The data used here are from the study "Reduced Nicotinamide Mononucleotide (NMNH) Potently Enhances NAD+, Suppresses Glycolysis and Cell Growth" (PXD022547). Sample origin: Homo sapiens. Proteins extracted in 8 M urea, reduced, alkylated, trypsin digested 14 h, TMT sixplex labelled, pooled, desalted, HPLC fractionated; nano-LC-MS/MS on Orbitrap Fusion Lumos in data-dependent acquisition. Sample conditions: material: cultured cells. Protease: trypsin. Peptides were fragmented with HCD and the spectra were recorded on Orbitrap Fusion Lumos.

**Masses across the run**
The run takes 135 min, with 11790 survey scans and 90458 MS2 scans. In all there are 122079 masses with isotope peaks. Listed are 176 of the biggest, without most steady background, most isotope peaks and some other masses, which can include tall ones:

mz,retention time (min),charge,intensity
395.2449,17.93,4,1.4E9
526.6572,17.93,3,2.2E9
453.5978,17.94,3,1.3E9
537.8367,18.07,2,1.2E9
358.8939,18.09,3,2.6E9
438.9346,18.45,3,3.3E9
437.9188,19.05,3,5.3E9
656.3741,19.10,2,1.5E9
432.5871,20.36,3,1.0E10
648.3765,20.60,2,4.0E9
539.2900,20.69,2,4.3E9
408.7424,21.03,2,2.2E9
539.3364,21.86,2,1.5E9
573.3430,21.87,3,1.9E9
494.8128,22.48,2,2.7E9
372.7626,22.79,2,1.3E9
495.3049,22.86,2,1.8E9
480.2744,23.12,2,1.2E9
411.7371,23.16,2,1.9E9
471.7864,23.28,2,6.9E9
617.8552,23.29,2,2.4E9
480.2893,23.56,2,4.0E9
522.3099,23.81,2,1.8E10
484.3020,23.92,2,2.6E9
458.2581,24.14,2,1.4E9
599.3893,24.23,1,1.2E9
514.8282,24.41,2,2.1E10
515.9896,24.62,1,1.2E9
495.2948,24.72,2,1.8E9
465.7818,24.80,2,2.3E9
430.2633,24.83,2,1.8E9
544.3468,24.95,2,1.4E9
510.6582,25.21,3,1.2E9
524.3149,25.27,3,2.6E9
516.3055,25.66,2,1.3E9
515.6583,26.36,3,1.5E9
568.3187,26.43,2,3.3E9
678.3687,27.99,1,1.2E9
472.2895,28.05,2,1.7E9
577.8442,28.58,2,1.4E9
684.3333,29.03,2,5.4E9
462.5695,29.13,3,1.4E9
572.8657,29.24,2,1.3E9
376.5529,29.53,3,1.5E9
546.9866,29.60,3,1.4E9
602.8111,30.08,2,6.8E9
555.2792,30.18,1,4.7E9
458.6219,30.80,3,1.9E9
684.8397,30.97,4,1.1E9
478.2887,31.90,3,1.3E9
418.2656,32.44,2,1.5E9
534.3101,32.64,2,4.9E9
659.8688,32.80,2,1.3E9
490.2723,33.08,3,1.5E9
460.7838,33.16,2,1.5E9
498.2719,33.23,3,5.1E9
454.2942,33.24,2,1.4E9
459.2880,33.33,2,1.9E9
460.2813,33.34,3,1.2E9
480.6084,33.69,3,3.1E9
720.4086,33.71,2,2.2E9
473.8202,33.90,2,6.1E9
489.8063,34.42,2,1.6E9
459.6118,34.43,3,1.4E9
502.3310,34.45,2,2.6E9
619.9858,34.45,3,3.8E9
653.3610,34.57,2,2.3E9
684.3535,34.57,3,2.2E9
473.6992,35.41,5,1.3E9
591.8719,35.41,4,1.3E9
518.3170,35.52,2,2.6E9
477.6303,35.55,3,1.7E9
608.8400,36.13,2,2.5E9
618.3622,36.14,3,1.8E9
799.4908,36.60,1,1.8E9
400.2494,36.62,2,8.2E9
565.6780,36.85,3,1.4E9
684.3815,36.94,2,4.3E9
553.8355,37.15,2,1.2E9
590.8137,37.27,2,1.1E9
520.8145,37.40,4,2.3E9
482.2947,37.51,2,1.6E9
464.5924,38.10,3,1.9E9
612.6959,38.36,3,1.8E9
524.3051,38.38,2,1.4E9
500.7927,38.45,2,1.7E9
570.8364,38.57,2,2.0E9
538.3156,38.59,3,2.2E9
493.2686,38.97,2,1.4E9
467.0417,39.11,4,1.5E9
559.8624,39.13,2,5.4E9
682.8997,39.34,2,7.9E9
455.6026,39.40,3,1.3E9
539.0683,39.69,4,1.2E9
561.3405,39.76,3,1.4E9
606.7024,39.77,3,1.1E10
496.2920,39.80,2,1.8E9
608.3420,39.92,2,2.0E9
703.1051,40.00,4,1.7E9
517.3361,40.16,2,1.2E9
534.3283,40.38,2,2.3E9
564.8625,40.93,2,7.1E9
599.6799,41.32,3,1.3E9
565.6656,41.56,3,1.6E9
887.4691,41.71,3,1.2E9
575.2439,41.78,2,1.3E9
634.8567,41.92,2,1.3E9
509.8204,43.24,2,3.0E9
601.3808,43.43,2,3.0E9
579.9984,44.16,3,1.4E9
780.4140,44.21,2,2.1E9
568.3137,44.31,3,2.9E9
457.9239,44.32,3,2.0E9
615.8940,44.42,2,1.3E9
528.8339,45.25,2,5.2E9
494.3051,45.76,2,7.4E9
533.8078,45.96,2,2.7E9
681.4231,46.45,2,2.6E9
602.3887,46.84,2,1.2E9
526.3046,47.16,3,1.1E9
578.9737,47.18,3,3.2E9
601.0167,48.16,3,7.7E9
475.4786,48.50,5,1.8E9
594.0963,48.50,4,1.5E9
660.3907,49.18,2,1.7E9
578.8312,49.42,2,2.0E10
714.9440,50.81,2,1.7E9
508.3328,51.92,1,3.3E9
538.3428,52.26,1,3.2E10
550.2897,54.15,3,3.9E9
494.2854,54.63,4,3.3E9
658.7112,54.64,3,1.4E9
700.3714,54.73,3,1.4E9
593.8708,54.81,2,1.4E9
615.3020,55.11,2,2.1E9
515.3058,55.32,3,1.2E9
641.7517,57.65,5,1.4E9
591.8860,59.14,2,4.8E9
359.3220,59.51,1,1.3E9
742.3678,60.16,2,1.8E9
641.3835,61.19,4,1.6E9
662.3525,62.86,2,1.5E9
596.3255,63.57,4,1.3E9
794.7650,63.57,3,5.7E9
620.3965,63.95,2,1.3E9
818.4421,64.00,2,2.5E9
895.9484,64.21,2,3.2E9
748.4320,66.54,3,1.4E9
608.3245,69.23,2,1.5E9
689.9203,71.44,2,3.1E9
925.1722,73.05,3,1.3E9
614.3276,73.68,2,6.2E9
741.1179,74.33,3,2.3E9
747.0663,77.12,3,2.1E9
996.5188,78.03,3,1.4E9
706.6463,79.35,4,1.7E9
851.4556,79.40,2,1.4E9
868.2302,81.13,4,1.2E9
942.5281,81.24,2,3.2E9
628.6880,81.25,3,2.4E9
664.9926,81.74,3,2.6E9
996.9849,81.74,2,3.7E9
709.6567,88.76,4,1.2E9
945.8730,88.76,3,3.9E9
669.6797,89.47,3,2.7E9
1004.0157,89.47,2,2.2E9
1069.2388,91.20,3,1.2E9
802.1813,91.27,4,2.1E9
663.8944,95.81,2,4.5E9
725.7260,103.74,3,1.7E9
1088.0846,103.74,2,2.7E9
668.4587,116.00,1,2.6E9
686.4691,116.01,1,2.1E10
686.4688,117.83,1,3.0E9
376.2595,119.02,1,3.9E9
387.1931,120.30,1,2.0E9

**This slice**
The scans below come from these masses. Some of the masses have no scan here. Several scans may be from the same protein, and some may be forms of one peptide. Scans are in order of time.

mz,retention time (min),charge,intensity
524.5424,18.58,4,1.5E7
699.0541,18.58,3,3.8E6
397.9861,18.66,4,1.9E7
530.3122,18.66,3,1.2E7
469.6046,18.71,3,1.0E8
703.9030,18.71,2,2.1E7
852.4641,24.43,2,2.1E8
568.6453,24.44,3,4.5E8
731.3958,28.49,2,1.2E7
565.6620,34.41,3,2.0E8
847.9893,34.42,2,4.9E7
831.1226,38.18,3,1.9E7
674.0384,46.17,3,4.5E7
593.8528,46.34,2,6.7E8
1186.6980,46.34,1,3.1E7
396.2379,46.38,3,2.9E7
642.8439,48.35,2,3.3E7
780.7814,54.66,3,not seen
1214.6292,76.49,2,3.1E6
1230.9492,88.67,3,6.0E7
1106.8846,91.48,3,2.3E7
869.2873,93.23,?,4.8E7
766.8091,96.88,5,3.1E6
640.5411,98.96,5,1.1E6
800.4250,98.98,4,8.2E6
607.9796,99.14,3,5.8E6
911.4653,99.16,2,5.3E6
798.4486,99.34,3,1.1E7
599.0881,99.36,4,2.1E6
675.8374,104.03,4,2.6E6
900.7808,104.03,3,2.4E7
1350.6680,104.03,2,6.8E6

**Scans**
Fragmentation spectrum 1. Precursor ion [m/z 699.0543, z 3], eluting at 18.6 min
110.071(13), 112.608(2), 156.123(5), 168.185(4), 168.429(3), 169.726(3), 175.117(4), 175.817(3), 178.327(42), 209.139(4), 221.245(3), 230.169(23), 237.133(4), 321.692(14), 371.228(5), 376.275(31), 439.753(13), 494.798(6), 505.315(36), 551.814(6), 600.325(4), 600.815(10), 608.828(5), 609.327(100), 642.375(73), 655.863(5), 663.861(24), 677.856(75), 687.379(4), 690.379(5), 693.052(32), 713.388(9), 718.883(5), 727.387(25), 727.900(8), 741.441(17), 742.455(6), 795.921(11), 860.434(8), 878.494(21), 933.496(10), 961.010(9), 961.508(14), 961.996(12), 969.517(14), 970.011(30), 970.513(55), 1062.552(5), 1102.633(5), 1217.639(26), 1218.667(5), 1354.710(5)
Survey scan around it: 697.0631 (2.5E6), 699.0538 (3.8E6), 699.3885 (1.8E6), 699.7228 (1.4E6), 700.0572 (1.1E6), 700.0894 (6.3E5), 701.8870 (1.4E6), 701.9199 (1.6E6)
What each peak is:
mz,ion
376.275,y1+
505.315,y2+
642.375,y3+
321.692,y3++
741.441,y4+
371.228,y4++
878.494,y5+
439.753,y5++
494.798,b5++
1102.633,b6+
551.814,b6++
1217.639,b7+
609.327,b7++
1354.710,b8+
677.856,b8++
727.387,b9++
795.921,b10++
860.434,b11++
600.325,b7-H2O++
600.815,b7-NH3++
718.883,b9-NH3++
693.052,p-H2O+++
209.139,internal-HV-CO
237.133,internal-HV
110.071,immonium H
230.169,intact tag
Best match: (+229.16)-SK(+229.16)GQENDHVHEK(+229.16)
Confidence: 99%
Source protein: Peptidyl-prolyl cis-trans isomerase G (PPIG, Q13427)

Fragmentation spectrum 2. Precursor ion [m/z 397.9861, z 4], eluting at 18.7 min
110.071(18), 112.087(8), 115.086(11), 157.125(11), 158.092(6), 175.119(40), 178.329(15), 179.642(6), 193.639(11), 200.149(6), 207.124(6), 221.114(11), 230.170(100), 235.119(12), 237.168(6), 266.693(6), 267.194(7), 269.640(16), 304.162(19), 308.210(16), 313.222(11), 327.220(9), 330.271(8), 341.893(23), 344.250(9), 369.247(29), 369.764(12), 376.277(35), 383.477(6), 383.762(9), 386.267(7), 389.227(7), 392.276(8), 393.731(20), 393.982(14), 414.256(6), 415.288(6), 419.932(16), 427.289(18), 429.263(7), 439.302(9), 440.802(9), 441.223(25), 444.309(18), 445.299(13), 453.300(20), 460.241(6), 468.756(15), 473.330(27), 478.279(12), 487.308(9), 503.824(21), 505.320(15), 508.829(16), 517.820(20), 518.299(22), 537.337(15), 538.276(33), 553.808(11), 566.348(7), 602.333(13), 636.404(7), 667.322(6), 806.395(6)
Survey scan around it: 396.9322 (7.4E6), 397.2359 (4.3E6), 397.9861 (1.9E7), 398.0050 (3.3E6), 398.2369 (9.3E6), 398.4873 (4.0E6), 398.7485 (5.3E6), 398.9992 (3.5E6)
What each peak is:
mz,ion
175.119,y1+
304.162,y2+
441.223,y3+
221.114,y3++
538.276,y4+
269.640,y4++
667.322,y5+
468.756,y7++
553.808,y9++
602.333,y10++
386.267,b1+
193.639,b1++
327.220,b4++
383.762,b5++
308.210,b6+++
429.263,b9+++
158.092,y1-NH3+
806.395,y6-NH3+
460.241,y7-NH3++
537.337,b3-NH3+
636.404,b4-NH3+
453.300,b6-NH3++
517.820,b7-NH3++
566.348,b8-NH3++
393.731,p-NH3++++
110.071,immonium H
112.087,immonium R-NH3
230.170,intact tag
393.982,p-NH3++++ isotope
Best match: (+229.16)-RPAVIREPHER
Confidence: 99%
Source protein: Ribosome biogenesis protein BMS1 homolog (BMS1, Q14692)

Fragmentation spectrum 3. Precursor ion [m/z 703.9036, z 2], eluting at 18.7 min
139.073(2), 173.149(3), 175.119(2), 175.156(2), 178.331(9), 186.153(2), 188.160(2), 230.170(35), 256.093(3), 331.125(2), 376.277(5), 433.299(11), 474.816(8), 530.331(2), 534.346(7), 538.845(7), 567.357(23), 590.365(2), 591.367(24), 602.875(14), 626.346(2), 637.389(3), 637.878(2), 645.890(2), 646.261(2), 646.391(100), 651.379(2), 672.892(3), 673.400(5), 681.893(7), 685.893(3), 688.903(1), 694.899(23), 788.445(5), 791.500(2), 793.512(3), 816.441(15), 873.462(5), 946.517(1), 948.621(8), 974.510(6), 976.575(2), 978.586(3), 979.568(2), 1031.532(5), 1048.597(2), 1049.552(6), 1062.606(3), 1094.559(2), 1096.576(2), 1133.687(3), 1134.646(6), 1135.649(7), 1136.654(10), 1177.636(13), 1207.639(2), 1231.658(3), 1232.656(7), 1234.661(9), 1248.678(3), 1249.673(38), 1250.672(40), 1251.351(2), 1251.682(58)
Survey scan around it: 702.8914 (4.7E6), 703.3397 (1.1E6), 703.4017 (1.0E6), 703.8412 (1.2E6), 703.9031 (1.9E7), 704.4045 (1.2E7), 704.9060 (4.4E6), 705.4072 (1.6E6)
What each peak is:
mz,ion
376.277,y1+
433.299,y2+
534.346,y3+
591.367,y4+
948.621,y5+
474.816,y5++
538.845,y6++
567.357,y7++
602.875,y8++
646.391,y9++
331.125,b4+
816.441,b6+
873.462,b7+
974.510,b8+
1031.532,b9+
530.331,y6-NH3++
637.389,y9-H2O++
637.878,y9-NH3++
256.093,b3-H2O+
788.445,a6+
946.517,a8+
694.899,p-H2O++
230.170,intact tag
Best match: DSAGQK(+229.16)GTGK(+229.16)
Confidence: 99%
Source protein: 6-phosphogluconate dehydrogenase, decarboxylating (PGD, P52209)

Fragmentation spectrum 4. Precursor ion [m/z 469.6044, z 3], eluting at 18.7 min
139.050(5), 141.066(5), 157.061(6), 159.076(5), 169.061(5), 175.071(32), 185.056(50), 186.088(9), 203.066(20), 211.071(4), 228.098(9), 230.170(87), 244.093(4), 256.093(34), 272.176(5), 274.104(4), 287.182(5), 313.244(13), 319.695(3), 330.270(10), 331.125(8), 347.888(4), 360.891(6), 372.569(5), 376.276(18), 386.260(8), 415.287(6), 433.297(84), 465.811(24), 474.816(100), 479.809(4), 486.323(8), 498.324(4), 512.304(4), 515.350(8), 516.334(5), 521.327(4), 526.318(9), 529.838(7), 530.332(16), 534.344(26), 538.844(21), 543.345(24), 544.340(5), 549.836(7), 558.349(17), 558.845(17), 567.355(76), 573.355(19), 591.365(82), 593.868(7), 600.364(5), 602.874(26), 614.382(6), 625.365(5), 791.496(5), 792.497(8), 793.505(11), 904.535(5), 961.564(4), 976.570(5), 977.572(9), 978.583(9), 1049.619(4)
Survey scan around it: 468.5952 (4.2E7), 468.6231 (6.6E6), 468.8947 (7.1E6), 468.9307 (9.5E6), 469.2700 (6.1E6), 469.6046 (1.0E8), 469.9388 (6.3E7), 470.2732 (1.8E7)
The same neutral mass as scan 3, at another charge and at about the same time. Recurring here: scan 3's y1+, y2+, y3+, y4+, y5++, y6++, y7++ and y8++.
What each peak is:
mz,ion
376.276,y1+
433.297,y2+
534.344,y3+
591.365,y4+
474.816,y5++
538.844,y6++
567.355,y7++
602.874,y8++
203.066,b2+
274.104,b3+
331.125,b4+
415.287,y2-H2O+
516.334,y3-H2O+
573.355,y4-H2O+
287.182,y4-H2O++
465.811,y5-H2O++
529.838,y6-H2O++
530.332,y6-NH3++
558.349,y7-H2O++
558.845,y7-NH3++
593.868,y8-H2O++
185.056,b2-H2O+
256.093,b3-H2O+
175.071,a2+
141.066,internal-SA-H2O
159.076,internal-SA
186.088,internal-GQ
486.323,internal-QK(+229.16)
543.345,internal-GQK(+229.16)
600.364,internal-GQK(+229.16)G
614.382,internal-AGQK(+229.16)
230.170,intact tag
Best match: DSAGQK(+229.16)GTGK(+229.16)
Confidence: 99%
Source protein: 6-phosphogluconate dehydrogenase, decarboxylating (PGD, P52209)

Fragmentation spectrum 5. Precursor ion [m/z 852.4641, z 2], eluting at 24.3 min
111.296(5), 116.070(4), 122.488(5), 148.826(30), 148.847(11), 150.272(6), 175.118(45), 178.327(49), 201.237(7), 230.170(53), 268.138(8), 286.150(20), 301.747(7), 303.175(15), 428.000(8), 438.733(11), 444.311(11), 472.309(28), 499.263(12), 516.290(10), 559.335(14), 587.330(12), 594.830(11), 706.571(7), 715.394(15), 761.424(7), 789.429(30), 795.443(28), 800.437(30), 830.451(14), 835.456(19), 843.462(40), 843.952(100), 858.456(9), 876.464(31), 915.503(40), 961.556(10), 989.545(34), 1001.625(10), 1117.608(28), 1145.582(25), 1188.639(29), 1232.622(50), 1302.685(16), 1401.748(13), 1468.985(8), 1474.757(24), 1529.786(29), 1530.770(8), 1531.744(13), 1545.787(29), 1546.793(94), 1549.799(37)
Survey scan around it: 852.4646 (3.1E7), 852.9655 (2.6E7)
What each peak is:
mz,ion
175.118,y1+
303.175,y2+
516.290,y4+
587.330,y5+
715.394,y6+
915.503,y8+
1145.582,y10+
1232.622,y11+
795.443,y12++
472.309,b2+
559.335,b3+
789.429,b5+
876.464,b6+
438.733,b6++
989.545,b7+
1117.608,b8+
1188.639,b9+
594.830,b9++
1302.685,b10+
1401.748,b11+
1529.786,b12+
286.150,y2-NH3+
499.263,y4-NH3+
858.456,b6-H2O+
444.311,a2+
961.556,a7+
843.462,p-H2O++
843.952,p-NH3++
230.170,intact tag
Best match: NK(+229.16)STESLQANVQR
Confidence: 99%
Source protein: Large ribosomal subunit protein eL13 (RPL13, P26373)

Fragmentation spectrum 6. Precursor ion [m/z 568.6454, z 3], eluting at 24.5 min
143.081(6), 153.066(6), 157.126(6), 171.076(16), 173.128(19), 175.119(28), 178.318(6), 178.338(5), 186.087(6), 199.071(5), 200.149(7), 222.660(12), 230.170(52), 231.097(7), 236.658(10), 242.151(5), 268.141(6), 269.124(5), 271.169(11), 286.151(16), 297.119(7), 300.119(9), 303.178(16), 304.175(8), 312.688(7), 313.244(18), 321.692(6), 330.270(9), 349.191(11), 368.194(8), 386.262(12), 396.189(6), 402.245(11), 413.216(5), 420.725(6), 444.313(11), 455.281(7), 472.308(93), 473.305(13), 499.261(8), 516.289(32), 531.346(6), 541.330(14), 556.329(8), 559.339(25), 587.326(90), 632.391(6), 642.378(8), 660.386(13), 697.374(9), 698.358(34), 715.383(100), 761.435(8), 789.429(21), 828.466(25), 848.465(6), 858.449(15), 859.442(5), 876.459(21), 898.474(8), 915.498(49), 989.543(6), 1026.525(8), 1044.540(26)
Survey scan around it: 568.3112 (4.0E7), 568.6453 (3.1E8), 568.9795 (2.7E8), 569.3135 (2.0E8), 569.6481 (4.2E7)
Same neutral mass as scan 5, at another charge and at about the same time. Shared peaks include scan 5's b6+, b7+, y1+, y2+, y4+, y5+, y6+ and y8+.
What each peak is:
mz,ion
175.119,y1+
303.178,y2+
402.245,y3+
516.289,y4+
587.326,y5+
715.383,y6+
828.466,y7+
915.498,y8+
1044.540,y9+
472.308,b2+
236.658,b2++
559.339,b3+
660.386,b4+
789.429,b5+
876.459,b6+
989.543,b7+
286.151,y2-NH3+
499.261,y4-NH3+
698.358,y6-NH3+
898.474,y8-NH3+
1026.525,y9-H2O+
455.281,b2-NH3+
541.330,b3-H2O+
271.169,b3-H2O++
642.378,b4-H2O+
321.692,b4-H2O++
858.449,b6-H2O+
859.442,b6-NH3+
444.313,a2+
531.346,a3+
632.391,a4+
761.435,a5+
848.465,a6+
186.087,internal-AN
231.097,internal-TE
242.151,internal-LQ
413.216,internal-QANV
230.170,intact tag
Best match: NK(+229.16)STESLQANVQR
Confidence: 99%
Source protein: Large ribosomal subunit protein eL13 (RPL13, P26373)

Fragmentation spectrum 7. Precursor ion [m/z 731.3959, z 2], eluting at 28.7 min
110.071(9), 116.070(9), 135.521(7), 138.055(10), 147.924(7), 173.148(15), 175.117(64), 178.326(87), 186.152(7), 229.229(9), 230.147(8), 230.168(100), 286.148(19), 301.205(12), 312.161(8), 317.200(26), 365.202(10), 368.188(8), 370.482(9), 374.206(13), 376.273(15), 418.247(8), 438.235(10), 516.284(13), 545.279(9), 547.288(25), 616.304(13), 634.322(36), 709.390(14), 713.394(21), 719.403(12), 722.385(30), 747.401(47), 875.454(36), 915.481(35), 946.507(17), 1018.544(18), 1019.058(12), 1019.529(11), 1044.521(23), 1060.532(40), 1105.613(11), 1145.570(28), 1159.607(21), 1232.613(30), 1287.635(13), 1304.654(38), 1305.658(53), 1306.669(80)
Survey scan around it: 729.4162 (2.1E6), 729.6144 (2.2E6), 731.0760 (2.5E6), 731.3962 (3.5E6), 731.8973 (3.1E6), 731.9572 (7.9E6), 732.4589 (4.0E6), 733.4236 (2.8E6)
Compared with scan 5, the neutral mass is about 242.14 Da lighter. The peaks in common include scan 5's y1+, y4+ and y10+. Shifted by that mass: scan 5's b3+ to 317.200 (b1+ here), b5+ to 547.288 (b3+ here), b6+ to 634.322 (b4+ here), b7+ to 747.401 (b5+ here), b8+ to 875.454 (b6+ here).
What each peak is:
mz,ion
175.117,y1+
516.284,y4+
915.481,y8+
1044.521,y9+
1145.570,y10+
317.200,b1+
418.247,b2+
547.288,b3+
634.322,b4+
747.401,b5+
875.454,b6+
946.507,b7+
1060.532,b8+
1159.607,b9+
286.148,y2-NH3+
616.304,b4-H2O+
719.403,a5+
722.385,p-H2O++
230.168,intact tag
Best match: (+229.16)-STESLQANVQR
Confidence: 99%
Source protein: Large ribosomal subunit protein eL13 (RPL13, P26373)

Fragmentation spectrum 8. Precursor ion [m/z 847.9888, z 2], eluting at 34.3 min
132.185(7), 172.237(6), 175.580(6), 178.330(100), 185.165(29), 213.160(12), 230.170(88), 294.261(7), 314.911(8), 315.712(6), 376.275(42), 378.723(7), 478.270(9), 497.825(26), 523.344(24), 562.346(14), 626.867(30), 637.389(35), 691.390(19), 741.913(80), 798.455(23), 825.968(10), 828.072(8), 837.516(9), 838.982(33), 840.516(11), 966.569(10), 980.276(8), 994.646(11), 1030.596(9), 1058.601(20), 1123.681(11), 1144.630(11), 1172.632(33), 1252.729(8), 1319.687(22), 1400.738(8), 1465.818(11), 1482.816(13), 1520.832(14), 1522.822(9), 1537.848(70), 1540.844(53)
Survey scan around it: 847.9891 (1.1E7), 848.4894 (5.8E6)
What each peak is:
mz,ion
376.275,y1+
523.344,y2+
637.389,y3+
994.646,y4+
1123.681,y5+
562.346,y5++
1252.729,y6+
626.867,y6++
691.390,y7++
1482.816,y8+
741.913,y8++
798.455,y9++
213.160,b2+
1058.601,b7+
1172.632,b8+
1319.687,b9+
185.165,a2+
1030.596,a7+
838.982,p-H2O++
230.170,intact tag
Best match: VITEEEK(+229.16)NFK(+229.16)
Confidence: 99%
Source protein: Large ribosomal subunit protein eL13 (RPL13, P26373)

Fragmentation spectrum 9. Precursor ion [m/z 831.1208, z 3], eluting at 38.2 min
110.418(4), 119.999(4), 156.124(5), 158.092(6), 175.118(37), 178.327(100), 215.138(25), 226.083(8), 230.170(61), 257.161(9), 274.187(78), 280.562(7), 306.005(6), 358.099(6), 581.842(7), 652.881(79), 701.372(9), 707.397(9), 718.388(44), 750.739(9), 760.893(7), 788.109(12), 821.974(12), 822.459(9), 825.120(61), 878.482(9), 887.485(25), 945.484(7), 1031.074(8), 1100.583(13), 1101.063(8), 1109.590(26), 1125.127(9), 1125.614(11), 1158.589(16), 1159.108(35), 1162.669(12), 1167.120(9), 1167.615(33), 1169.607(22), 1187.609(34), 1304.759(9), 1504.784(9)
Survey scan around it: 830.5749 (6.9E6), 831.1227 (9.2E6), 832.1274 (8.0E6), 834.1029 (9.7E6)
What each peak is:
mz,ion
175.118,y1+
274.187,y2+
718.388,y6+
1162.669,y8+
581.842,y8++
1304.759,y10+
652.881,y10++
707.397,y15+++
1125.127,y16++
788.109,y17+++
1187.609,b8+
887.485,b12++
1109.590,b16++
1159.108,b17++
158.092,y1-NH3+
257.161,y2-NH3+
701.372,y6-NH3+
1169.607,b8-H2O+
878.482,b12-H2O++
1100.583,b16-H2O++
1101.063,b16-NH3++
215.138,a2+
825.120,p-H2O+++
230.170,intact tag
Best match: EIENQK(+229.16)TDAASK(+229.16)PFAEVR
Confidence: 75%
Source protein: Peptidyl-prolyl cis-trans isomerase G (PPIG, Q13427), if the peptide is right

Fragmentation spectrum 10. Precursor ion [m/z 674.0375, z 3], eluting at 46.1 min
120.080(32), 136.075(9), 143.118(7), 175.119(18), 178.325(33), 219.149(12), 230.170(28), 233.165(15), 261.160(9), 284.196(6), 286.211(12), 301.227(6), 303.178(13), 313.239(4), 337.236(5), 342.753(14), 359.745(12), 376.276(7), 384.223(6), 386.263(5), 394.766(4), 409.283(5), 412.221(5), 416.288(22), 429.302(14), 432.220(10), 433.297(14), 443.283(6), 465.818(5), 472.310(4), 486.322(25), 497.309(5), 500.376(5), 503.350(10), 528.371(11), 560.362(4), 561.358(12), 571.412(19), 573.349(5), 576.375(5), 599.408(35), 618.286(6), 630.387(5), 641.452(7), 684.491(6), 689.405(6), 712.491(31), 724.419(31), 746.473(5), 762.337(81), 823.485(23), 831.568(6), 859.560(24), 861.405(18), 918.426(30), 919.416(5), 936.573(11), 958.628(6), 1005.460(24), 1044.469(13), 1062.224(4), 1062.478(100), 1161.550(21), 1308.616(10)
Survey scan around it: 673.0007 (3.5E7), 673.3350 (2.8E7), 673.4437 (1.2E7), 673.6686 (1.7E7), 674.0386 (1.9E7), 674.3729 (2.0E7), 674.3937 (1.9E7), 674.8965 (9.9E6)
What each peak is:
mz,ion
175.119,y1+
303.178,y3+
432.220,y4+
618.286,y6+
762.337,y8+
861.405,y9+
918.426,y10+
1005.460,y11+
1062.478,y12+
1161.550,y13+
1308.616,y14+
429.302,b2+
486.322,b3+
599.408,b4+
712.491,b5+
859.560,b6+
958.628,b7+
1044.469,y12-H2O+
571.412,a4+
831.568,a6+
233.165,internal-LF-CO
261.160,internal-LF
284.196,internal-GIL
528.371,internal-K(+229.16)GI
641.452,internal-K(+229.16)GIL
120.080,immonium F
230.170,intact tag
Best match: AK(+229.16)GILFVGSGVSGGEEGAR
Confidence: 99%
Source protein: 6-phosphogluconate dehydrogenase, decarboxylating (PGD, P52209)

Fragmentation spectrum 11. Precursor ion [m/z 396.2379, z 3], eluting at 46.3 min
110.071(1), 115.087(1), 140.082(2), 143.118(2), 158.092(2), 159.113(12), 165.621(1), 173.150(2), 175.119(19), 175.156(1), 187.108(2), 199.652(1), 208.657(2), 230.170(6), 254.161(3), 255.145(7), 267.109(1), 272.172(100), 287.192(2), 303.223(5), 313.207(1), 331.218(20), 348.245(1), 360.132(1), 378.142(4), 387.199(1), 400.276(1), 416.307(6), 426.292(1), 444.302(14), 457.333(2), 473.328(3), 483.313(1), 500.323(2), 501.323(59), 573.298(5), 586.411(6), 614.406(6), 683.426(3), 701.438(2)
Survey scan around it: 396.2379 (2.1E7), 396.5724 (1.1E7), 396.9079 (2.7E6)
What each peak is:
mz,ion
175.119,y1+
272.172,y2+
387.199,y3+
573.298,y5+
331.218,b1+
444.302,b2+
501.323,b3+
614.406,b4+
701.438,b5+
158.092,y1-NH3+
254.161,y2-H2O+
255.145,y2-NH3+
426.292,b2-H2O+
483.313,b3-H2O+
683.426,b5-H2O+
303.223,a1+
416.307,a2+
473.328,a3+
586.411,a4+
159.113,internal-SV-CO
187.108,internal-SV
230.170,intact tag
Best match: (+229.16)-TIGISVDPR
Confidence: 99%
Source protein: Large ribosomal subunit protein eL13 (RPL13, P26373)

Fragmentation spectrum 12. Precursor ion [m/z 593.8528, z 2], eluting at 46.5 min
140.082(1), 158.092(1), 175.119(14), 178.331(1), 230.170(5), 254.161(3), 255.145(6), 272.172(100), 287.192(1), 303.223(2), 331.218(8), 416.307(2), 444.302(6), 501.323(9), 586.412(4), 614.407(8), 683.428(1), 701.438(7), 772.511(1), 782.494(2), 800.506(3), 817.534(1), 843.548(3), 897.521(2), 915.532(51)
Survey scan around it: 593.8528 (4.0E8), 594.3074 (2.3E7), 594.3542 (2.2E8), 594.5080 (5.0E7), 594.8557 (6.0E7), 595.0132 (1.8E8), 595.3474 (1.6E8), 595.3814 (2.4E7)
Same neutral mass as scan 11, in a different charge state and at about the same time. Shared peaks include scan 11's b1+, b2+, b3+, b4+, b5+, y1+ and y2+.
What each peak is:
mz,ion
175.119,y1+
272.172,y2+
331.218,b1+
444.302,b2+
501.323,b3+
614.407,b4+
701.438,b5+
800.506,b6+
915.532,b7+
158.092,y1-NH3+
254.161,y2-H2O+
255.145,y2-NH3+
683.428,b5-H2O+
782.494,b6-H2O+
897.521,b7-H2O+
303.223,a1+
416.307,a2+
586.412,a4+
772.511,a6+
230.170,intact tag
Best match: (+229.16)-TIGISVDPR
Confidence: 99%
Source protein: Large ribosomal subunit protein eL13 (RPL13, P26373)

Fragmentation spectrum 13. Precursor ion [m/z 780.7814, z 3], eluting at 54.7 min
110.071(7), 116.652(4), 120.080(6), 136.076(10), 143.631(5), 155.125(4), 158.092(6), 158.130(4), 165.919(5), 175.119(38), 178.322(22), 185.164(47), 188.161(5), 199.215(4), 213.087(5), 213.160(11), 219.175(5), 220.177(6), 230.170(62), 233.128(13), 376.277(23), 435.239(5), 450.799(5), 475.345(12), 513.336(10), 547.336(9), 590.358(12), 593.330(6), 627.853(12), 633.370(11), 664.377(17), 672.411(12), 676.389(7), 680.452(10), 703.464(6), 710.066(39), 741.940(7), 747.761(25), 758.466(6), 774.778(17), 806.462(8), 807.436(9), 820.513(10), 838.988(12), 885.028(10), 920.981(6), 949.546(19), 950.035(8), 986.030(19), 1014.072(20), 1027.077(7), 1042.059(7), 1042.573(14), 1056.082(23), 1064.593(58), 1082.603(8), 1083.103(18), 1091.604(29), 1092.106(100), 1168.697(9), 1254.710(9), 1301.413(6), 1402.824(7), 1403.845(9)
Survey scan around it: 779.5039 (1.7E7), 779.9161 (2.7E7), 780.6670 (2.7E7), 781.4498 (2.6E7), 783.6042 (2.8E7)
Relative to scan 8, the neutral mass is about 645.36 Da heavier. Shared peaks include scan 8's b2+. Shifted by that mass, divided by the ion's charge: that scan's y2+ to 1168.697 (y8+ here), y5++ to 885.028 (y11++ here), y6++ to 949.546 (y12++ here), y7++ to 1014.072 (y13++ here), y8++ to 1064.593 (y14++ here).
What each peak is:
mz,ion
175.119,y1+
664.377,y6+
1168.697,y8+
820.513,y10++
885.028,y11++
949.546,y12++
1014.072,y13++
1064.593,y14++
710.066,y14+++
747.761,y15+++
213.160,b2+
838.988,b10++
1027.077,b14++
158.092,y1-NH3+
633.370,y9-NH3++
1056.082,y14-NH3++
185.164,a2+
774.778,p-H2O+++
120.080,immonium F
230.170,intact tag
Best match: VITEEEK(+229.16)NFK(+229.16)AFASLR
Confidence: 99%
Source protein: Large ribosomal subunit protein eL13 (RPL13, P26373)

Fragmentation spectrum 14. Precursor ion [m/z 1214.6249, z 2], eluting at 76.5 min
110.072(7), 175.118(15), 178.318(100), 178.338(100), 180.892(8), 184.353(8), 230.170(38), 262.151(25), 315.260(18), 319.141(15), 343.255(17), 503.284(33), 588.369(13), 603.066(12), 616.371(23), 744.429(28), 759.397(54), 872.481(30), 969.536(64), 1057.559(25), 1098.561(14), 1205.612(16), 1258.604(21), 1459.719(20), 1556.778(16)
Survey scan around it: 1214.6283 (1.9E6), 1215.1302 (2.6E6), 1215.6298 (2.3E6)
What each peak is:
mz,ion
175.118,y1+
262.151,y2+
759.397,y7+
969.536,y9+
1098.561,y10+
1258.604,y11+
343.255,b1+
503.284,b2+
616.371,b3+
744.429,b4+
872.481,b5+
1057.559,b7+
1459.719,b10+
1556.778,b11+
315.260,a1+
588.369,a3+
1205.612,p-H2O++
230.170,intact tag
Best match: (+229.16)-LC(+57.02)LQQGQLC(+57.02)EPLPSLAESR
Confidence: 99%
Source protein: Nicotinate phosphoribosyltransferase (NAPRT, Q6XQN6)

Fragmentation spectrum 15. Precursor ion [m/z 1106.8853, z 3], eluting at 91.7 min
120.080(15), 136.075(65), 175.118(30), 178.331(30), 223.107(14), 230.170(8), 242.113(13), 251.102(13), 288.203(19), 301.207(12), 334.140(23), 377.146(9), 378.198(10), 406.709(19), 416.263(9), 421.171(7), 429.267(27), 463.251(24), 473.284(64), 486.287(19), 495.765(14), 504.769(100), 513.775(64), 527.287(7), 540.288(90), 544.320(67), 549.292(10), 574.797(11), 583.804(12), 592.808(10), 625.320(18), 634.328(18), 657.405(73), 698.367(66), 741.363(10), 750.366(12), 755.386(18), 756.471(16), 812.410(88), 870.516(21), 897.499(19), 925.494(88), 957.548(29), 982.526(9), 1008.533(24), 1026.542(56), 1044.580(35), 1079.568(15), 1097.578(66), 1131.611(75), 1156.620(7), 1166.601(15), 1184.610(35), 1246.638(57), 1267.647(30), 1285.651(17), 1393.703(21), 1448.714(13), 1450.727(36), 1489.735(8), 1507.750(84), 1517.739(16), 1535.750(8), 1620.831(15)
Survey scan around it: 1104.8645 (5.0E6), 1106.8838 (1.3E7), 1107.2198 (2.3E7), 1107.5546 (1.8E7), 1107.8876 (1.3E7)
What each peak is:
mz,ion
175.118,y1+
288.203,y2+
416.263,y3+
473.284,y4+
544.320,y5+
657.405,y6+
756.471,y7+
870.516,y8+
957.548,y9+
1044.580,y10+
1131.611,y11+
1246.638,y12+
1393.703,y13+
1450.727,y14+
1507.750,y15+
1620.831,y16+
301.207,b1+
429.267,b2+
486.287,b3+
698.367,b5+
755.386,b6+
812.410,b7+
925.494,b8+
1026.542,b9+
1097.578,b10+
1184.610,b11+
1285.651,b12+
1448.714,b13+
1535.750,b14+
1489.735,y15-H2O+
1008.533,b9-H2O+
1079.568,b10-H2O+
1166.601,b11-H2O+
1267.647,b12-H2O+
1517.739,b14-H2O+
897.499,a8+
1156.620,a11+
223.107,internal-YS-CO
251.102,internal-YS
377.146,internal-GGFD
120.080,immonium F
136.075,immonium Y
230.170,intact tag
Best match: (+229.16)-AQGPDGGLTASTYSYLGGFDSSSNVLAGQLR
Confidence: 99%
Source protein: Nicotinate phosphoribosyltransferase (NAPRT, Q6XQN6)

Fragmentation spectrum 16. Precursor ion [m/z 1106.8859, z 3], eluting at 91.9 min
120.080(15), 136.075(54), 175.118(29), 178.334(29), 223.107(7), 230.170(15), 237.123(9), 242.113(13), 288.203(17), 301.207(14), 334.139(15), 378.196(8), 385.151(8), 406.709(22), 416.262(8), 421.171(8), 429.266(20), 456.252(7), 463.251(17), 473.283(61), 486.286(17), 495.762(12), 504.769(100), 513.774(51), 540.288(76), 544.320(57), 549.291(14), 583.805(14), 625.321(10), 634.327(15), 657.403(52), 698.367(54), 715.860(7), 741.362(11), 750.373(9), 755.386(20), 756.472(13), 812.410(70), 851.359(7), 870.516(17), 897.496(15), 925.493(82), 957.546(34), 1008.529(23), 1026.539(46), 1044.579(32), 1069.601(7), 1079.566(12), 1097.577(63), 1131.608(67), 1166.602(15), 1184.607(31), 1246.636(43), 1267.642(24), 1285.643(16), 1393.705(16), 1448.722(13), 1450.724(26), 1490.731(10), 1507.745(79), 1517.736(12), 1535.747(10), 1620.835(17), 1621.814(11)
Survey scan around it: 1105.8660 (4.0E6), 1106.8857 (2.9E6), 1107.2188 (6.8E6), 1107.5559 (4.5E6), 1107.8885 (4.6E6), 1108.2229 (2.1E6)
The same precursor as scan 15 and at about the same time. Shared peaks include scan 15's y9+, y10+, y11+, y12+, y13+, y14+, y15+ and y16+.
What each peak is:
mz,ion
175.118,y1+
288.203,y2+
416.262,y3+
473.283,y4+
544.320,y5+
657.403,y6+
756.472,y7+
870.516,y8+
957.546,y9+
1044.579,y10+
1131.608,y11+
1246.636,y12+
1393.705,y13+
1450.724,y14+
1507.745,y15+
1620.835,y16+
301.207,b1+
429.266,b2+
486.286,b3+
698.367,b5+
755.386,b6+
812.410,b7+
925.493,b8+
1026.539,b9+
1097.577,b10+
1184.607,b11+
1448.722,b13+
1535.747,b14+
456.252,y4-NH3+
1490.731,y15-NH3+
1008.529,b9-H2O+
1079.566,b10-H2O+
1166.602,b11-H2O+
1267.642,b12-H2O+
1517.736,b14-H2O+
897.496,a8+
120.080,immonium F
136.075,immonium Y
230.170,intact tag
Best match: (+229.16)-AQGPDGGLTASTYSYLGGFDSSSNVLAGQLR
Confidence: 99%
Source protein: Nicotinate phosphoribosyltransferase (NAPRT, Q6XQN6)

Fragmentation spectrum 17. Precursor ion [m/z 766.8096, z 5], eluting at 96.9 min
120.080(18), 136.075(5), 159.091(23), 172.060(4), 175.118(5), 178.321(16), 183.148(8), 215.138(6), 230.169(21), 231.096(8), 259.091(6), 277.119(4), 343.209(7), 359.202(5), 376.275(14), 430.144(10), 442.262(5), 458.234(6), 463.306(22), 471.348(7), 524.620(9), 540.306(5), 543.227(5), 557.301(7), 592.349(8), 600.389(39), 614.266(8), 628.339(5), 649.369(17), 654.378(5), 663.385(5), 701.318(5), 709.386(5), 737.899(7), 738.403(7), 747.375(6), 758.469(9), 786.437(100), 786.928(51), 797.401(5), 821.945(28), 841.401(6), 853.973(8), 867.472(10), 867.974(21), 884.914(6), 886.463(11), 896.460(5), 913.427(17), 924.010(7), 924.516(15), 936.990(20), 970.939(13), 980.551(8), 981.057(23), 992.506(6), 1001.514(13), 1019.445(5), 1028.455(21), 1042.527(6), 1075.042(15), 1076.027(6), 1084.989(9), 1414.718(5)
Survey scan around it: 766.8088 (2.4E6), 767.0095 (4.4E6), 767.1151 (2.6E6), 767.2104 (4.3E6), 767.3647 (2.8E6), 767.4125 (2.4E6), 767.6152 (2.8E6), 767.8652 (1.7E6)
What each peak is:
mz,ion
175.118,y1+
709.386,y9++
737.899,y10++
524.620,y11+++
821.945,y12++
886.463,y13++
936.990,y14++
1001.514,y15++
1075.042,y16++
471.348,b2+
600.389,b3+
442.262,b5++
663.385,b9++
992.506,y15-H2O++
654.378,b9-H2O++
215.138,internal-LT
231.096,internal-TE
277.119,internal-FE
120.080,immonium F
136.075,immonium Y
159.091,immonium W
230.169,intact tag
738.403,y10++ isotope
Best match: K(+229.16)LEWPLTEVAEGVFETEAPGGYK(+229.16)FYLQNR
Confidence: 80%
Not ruled out: (+229.16)-KLEWPLTEVAEGVFETEAPGGYK(+229.16)FYLQNR (prob. 5%)
The doubt is over which residue is modified.
Source protein: Glyoxalase domain-containing protein 4 (GLOD4, Q9HC38)

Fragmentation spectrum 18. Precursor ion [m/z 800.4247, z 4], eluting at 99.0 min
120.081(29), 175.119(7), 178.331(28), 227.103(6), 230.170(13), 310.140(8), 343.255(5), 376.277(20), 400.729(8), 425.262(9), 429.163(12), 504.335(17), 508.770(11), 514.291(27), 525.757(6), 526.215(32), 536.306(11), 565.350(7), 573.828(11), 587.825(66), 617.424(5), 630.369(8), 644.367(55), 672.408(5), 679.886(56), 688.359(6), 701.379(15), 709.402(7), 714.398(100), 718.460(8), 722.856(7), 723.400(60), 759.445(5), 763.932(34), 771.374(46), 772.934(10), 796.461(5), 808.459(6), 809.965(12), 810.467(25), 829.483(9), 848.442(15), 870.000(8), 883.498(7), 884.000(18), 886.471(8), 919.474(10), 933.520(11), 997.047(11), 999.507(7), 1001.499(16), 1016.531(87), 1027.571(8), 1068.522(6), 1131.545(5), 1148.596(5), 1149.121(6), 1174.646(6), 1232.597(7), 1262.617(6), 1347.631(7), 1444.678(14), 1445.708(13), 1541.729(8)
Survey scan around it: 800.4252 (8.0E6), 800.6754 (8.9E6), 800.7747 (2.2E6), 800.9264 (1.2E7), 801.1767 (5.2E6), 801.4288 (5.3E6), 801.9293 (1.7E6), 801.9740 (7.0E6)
What each peak is:
mz,ion
175.119,y1+
425.262,y3+
701.379,y5+
848.442,y6+
919.474,y7+
1016.531,y8+
508.770,y8++
1131.545,y9+
1232.597,y10+
1347.631,y11+
1444.678,y12+
722.856,y12++
1541.729,y13+
771.374,y13++
343.255,b1+
400.729,b5++
1027.571,b7+
514.291,b7++
1174.646,b8+
587.825,b8++
644.367,b9++
679.886,b10++
723.400,b11++
772.934,b12++
829.483,b13++
999.507,y8-NH3+
714.398,b11-H2O++
763.932,b12-H2O++
310.140,internal-PPD
429.163,internal-PDTD
526.215,internal-PPDTD
120.081,immonium F
230.170,intact tag
Best match: (+229.16)-LRDADVQFLASVLPPDTDPAFFEHLR
Confidence: 99%
Source protein: Nicotinate phosphoribosyltransferase (NAPRT, Q6XQN6)

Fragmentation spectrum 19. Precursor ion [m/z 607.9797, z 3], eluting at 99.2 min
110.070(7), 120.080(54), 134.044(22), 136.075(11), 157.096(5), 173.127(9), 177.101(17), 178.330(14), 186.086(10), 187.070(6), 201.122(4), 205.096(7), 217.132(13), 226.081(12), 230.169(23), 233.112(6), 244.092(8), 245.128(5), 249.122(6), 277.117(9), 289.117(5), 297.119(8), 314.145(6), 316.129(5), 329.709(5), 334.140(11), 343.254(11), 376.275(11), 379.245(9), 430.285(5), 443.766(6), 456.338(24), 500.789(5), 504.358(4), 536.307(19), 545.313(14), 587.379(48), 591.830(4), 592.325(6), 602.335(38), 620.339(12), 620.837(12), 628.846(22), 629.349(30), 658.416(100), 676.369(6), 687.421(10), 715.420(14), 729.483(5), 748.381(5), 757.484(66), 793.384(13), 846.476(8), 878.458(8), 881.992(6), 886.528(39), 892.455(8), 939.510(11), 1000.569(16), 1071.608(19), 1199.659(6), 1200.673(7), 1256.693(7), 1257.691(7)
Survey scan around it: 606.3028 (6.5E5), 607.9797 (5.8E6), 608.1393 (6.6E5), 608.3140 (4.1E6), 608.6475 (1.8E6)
What each peak is:
mz,ion
134.044,y1+
233.112,y2+
343.254,b1+
456.338,b2+
587.379,b3+
658.416,b4+
757.484,b5+
886.528,b6+
1000.569,b7+
1071.608,b8+
1199.659,b9+
1256.693,b10+
157.096,internal-GV
177.101,internal-GF-CO
186.086,internal-NA
187.070,internal-EG
205.096,internal-GF
226.081,internal-EN-H2O
244.092,internal-EN
249.122,internal-FE-CO
277.117,internal-FE
314.145,internal-NAQ
316.129,internal-GFE-H2O
334.140,internal-GFE
120.080,immonium F
230.169,intact tag
1200.673,b9+ isotope
1257.691,b10+ isotope
Best match: (+229.16)-LLMAVENAQGFEGVD
Confidence: 99%
Source protein: E3 ubiquitin-protein ligase NEDD4-like (NEDD4L, Q96PU5)

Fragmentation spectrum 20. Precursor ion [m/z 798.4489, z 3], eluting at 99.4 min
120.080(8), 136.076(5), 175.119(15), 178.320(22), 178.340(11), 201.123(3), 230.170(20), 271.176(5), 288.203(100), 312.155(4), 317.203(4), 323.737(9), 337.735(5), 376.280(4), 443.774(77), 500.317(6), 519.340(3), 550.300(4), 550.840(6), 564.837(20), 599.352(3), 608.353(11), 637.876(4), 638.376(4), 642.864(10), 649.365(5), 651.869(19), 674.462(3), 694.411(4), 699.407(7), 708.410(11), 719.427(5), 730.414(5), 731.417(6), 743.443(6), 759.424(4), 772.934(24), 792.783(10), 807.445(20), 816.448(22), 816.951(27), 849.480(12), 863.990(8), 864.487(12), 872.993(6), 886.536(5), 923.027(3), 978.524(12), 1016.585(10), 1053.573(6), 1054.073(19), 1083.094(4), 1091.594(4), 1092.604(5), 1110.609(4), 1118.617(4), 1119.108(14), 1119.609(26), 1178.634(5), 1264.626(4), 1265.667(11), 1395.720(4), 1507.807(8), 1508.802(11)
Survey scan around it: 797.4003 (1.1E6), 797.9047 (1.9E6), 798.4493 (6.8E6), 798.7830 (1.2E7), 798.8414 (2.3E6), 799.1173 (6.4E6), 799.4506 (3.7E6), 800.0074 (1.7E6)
What each peak is:
mz,ion
175.119,y1+
288.203,y2+
550.300,y4+
649.365,y5+
849.480,y7+
978.524,y8+
1091.594,y9+
1178.634,y10+
1265.667,y11+
1507.807,y13+
317.203,b1+
674.462,b2+
337.735,b2++
886.536,b4+
443.774,b4++
500.317,b5++
564.837,b6++
608.353,b7++
651.869,b8++
708.410,b9++
772.934,b10++
816.448,b11++
872.993,b12++
1053.573,b15++
271.176,y2-NH3+
599.352,b7-H2O++
642.864,b8-H2O++
699.407,b9-H2O++
807.445,b11-H2O++
863.990,b12-H2O++
864.487,b12-NH3++
792.783,p-NH3+++
201.123,internal-SL
120.080,immonium F
230.170,intact tag
816.951,b11++ isotope
1092.604,y9+ isotope
1508.802,y13+ isotope
Best match: (+229.16)-SK(+229.16)PDLESSLESLVFDLR
Confidence: 99%
Source protein: M-phase phosphoprotein 8 (MPHOSPH8, Q99549)

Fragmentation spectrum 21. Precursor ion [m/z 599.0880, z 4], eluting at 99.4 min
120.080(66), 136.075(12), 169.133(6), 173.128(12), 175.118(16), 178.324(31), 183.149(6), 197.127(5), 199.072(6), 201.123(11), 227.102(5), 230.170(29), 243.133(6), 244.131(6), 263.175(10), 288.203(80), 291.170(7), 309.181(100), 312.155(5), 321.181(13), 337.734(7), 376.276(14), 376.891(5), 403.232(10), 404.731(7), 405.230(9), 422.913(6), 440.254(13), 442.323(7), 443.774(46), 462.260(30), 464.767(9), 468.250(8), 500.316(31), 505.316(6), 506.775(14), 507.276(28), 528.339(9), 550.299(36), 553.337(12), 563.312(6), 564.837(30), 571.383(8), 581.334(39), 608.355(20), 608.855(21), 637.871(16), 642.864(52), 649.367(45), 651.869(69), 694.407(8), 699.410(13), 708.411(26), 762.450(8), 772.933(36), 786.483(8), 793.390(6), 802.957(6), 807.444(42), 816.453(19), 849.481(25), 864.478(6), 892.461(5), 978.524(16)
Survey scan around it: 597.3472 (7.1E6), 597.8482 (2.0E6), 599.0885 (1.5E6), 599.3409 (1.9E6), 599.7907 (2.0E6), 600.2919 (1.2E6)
Same neutral mass as scan 20, at another charge and at about the same time. The peaks in common include that scan's b10++, b11++, y1+, y2+, y4+, y5+, y7+ and y8+.
What each peak is:
mz,ion
175.118,y1+
288.203,y2+
403.232,y3+
550.299,y4+
649.367,y5+
762.450,y6+
849.481,y7+
978.524,y8+
337.734,b2++
443.774,b4++
500.316,b5++
564.837,b6++
608.355,b7++
651.869,b8++
708.411,b9++
772.933,b10++
816.453,b11++
642.864,b8-H2O++
699.410,b9-H2O++
807.444,b11-H2O++
864.478,b12-NH3++
173.128,internal-SL-CO
201.123,internal-SL
243.133,internal-LE
120.080,immonium F
230.170,intact tag
608.855,b7++ isotope
Best match: (+229.16)-SK(+229.16)PDLESSLESLVFDLR
Confidence: 99%
Source protein: M-phase phosphoprotein 8 (MPHOSPH8, Q99549)

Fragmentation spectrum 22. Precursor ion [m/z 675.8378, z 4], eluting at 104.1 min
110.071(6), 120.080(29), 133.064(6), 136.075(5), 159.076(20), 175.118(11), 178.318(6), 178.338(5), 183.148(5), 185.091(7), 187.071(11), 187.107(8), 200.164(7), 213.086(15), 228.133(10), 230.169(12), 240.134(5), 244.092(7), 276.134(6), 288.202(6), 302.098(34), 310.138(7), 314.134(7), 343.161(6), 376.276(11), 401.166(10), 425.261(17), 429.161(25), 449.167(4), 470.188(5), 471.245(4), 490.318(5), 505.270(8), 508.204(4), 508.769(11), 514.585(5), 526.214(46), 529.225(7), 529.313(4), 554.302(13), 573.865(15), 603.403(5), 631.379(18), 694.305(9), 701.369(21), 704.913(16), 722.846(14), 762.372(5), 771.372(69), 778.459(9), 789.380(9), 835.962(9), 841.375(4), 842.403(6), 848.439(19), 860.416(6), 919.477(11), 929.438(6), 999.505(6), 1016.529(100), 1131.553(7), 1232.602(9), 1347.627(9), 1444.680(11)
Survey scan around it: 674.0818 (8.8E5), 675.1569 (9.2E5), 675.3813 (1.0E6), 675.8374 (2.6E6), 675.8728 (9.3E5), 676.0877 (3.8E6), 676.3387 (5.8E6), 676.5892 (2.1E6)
Compared with scan 18, the neutral mass is about 498.35 Da lighter. The peaks in common include scan 18's y8+, y8++, y9+, y10+, y11+, y12+, y12++ and y13++. Shifted by that mass: scan 18's b7+ to 529.225 (b5+ here).
What each peak is:
mz,ion
175.118,y1+
288.202,y2+
425.261,y3+
554.302,y4+
701.369,y5+
848.439,y6+
919.477,y7+
1016.529,y8+
508.769,y8++
1131.553,y9+
1232.602,y10+
1347.627,y11+
1444.680,y12+
722.846,y12++
771.372,y13++
514.585,y13+++
187.071,b2+
302.098,b3+
401.166,b4+
529.225,b5+
789.380,b7+
860.416,b8+
999.505,y8-NH3+
762.372,y13-H2O++
842.403,b8-H2O+
929.438,b9-H2O+
159.076,a2+
185.091,internal-PD-CO
187.107,internal-SV
213.086,internal-PD
228.133,internal-VQ
276.134,internal-QF
310.138,internal-PPD
314.134,internal-PDT
343.161,internal-DVQ
429.161,internal-PDTD
526.214,internal-PPDTD
110.071,immonium H
120.080,immonium F
Best match: DADVQFLASVLPPDTDPAFFEHLR
Confidence: 99%
Source protein: Nicotinate phosphoribosyltransferase (NAPRT, Q6XQN6)

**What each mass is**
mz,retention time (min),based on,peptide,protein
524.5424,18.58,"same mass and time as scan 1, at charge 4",(+229.16)-SK(+229.16)GQENDHVHEK(+229.16),PPIG
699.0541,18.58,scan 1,(+229.16)-SK(+229.16)GQENDHVHEK(+229.16),PPIG
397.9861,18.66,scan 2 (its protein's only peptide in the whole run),(+229.16)-RPAVIREPHER,BMS1 (rests on one peptide)
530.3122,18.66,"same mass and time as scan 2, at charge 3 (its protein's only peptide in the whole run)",(+229.16)-RPAVIREPHER,BMS1 (rests on one peptide)
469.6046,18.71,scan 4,DSAGQK(+229.16)GTGK(+229.16),PGD
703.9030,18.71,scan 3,DSAGQK(+229.16)GTGK(+229.16),PGD
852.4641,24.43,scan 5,NK(+229.16)STESLQANVQR,RPL13
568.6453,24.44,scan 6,NK(+229.16)STESLQANVQR,RPL13
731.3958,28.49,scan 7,(+229.16)-STESLQANVQR,RPL13
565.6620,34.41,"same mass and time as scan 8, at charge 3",VITEEEK(+229.16)NFK(+229.16),RPL13
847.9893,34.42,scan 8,VITEEEK(+229.16)NFK(+229.16),RPL13
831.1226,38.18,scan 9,EIENQK(+229.16)TDAASK(+229.16)PFAEVR (uncertain),"PPIG, if the peptide is right"
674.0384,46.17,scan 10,AK(+229.16)GILFVGSGVSGGEEGAR,PGD
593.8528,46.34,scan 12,(+229.16)-TIGISVDPR,RPL13
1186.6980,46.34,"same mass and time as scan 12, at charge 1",(+229.16)-TIGISVDPR,RPL13
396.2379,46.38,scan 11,(+229.16)-TIGISVDPR,RPL13
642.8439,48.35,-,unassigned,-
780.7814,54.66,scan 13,VITEEEK(+229.16)NFK(+229.16)AFASLR,RPL13
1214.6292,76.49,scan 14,(+229.16)-LC(+57.02)LQQGQLC(+57.02)EPLPSLAESR,NAPRT
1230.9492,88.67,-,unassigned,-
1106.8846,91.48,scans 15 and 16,(+229.16)-AQGPDGGLTASTYSYLGGFDSSSNVLAGQLR,NAPRT
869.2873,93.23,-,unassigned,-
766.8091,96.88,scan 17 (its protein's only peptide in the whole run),K(+229.16)LEWPLTEVAEGVFETEAPGGYK(+229.16)FYLQNR (site uncertain),GLOD4 (rests on one peptide)
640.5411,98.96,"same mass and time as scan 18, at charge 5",(+229.16)-LRDADVQFLASVLPPDTDPAFFEHLR,NAPRT
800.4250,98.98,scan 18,(+229.16)-LRDADVQFLASVLPPDTDPAFFEHLR,NAPRT
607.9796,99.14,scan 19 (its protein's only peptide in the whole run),(+229.16)-LLMAVENAQGFEGVD,NEDD4L (rests on one peptide)
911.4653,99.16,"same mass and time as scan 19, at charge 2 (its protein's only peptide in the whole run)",(+229.16)-LLMAVENAQGFEGVD,NEDD4L (rests on one peptide)
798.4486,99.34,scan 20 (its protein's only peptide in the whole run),(+229.16)-SK(+229.16)PDLESSLESLVFDLR,MPHOSPH8 (rests on one peptide)
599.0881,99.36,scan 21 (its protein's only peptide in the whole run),(+229.16)-SK(+229.16)PDLESSLESLVFDLR,MPHOSPH8 (rests on one peptide)
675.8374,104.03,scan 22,DADVQFLASVLPPDTDPAFFEHLR,NAPRT
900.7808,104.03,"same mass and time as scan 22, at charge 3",DADVQFLASVLPPDTDPAFFEHLR,NAPRT
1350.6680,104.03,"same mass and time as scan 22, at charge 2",DADVQFLASVLPPDTDPAFFEHLR,NAPRT

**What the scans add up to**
- Scans 3, 4 and 10: 2 peptides of 6-phosphogluconate dehydrogenase, decarboxylating (PGD, P52209). These scans cover residues 118-136 and 256-265 of its 483 residues.
- Scans 5, 6, 7, 8, 11, 12 and 13: 5 peptides of Large ribosomal subunit protein eL13 (RPL13, P26373). These scans cover residues 93-101, 104-116 and 168-183 of its 211 residues.
- Scans 14, 15, 16, 18 and 22: 4 peptides of Nicotinate phosphoribosyltransferase (NAPRT, Q6XQN6). These scans cover residues 72-97, 173-203 and 476-494 of its 538 residues.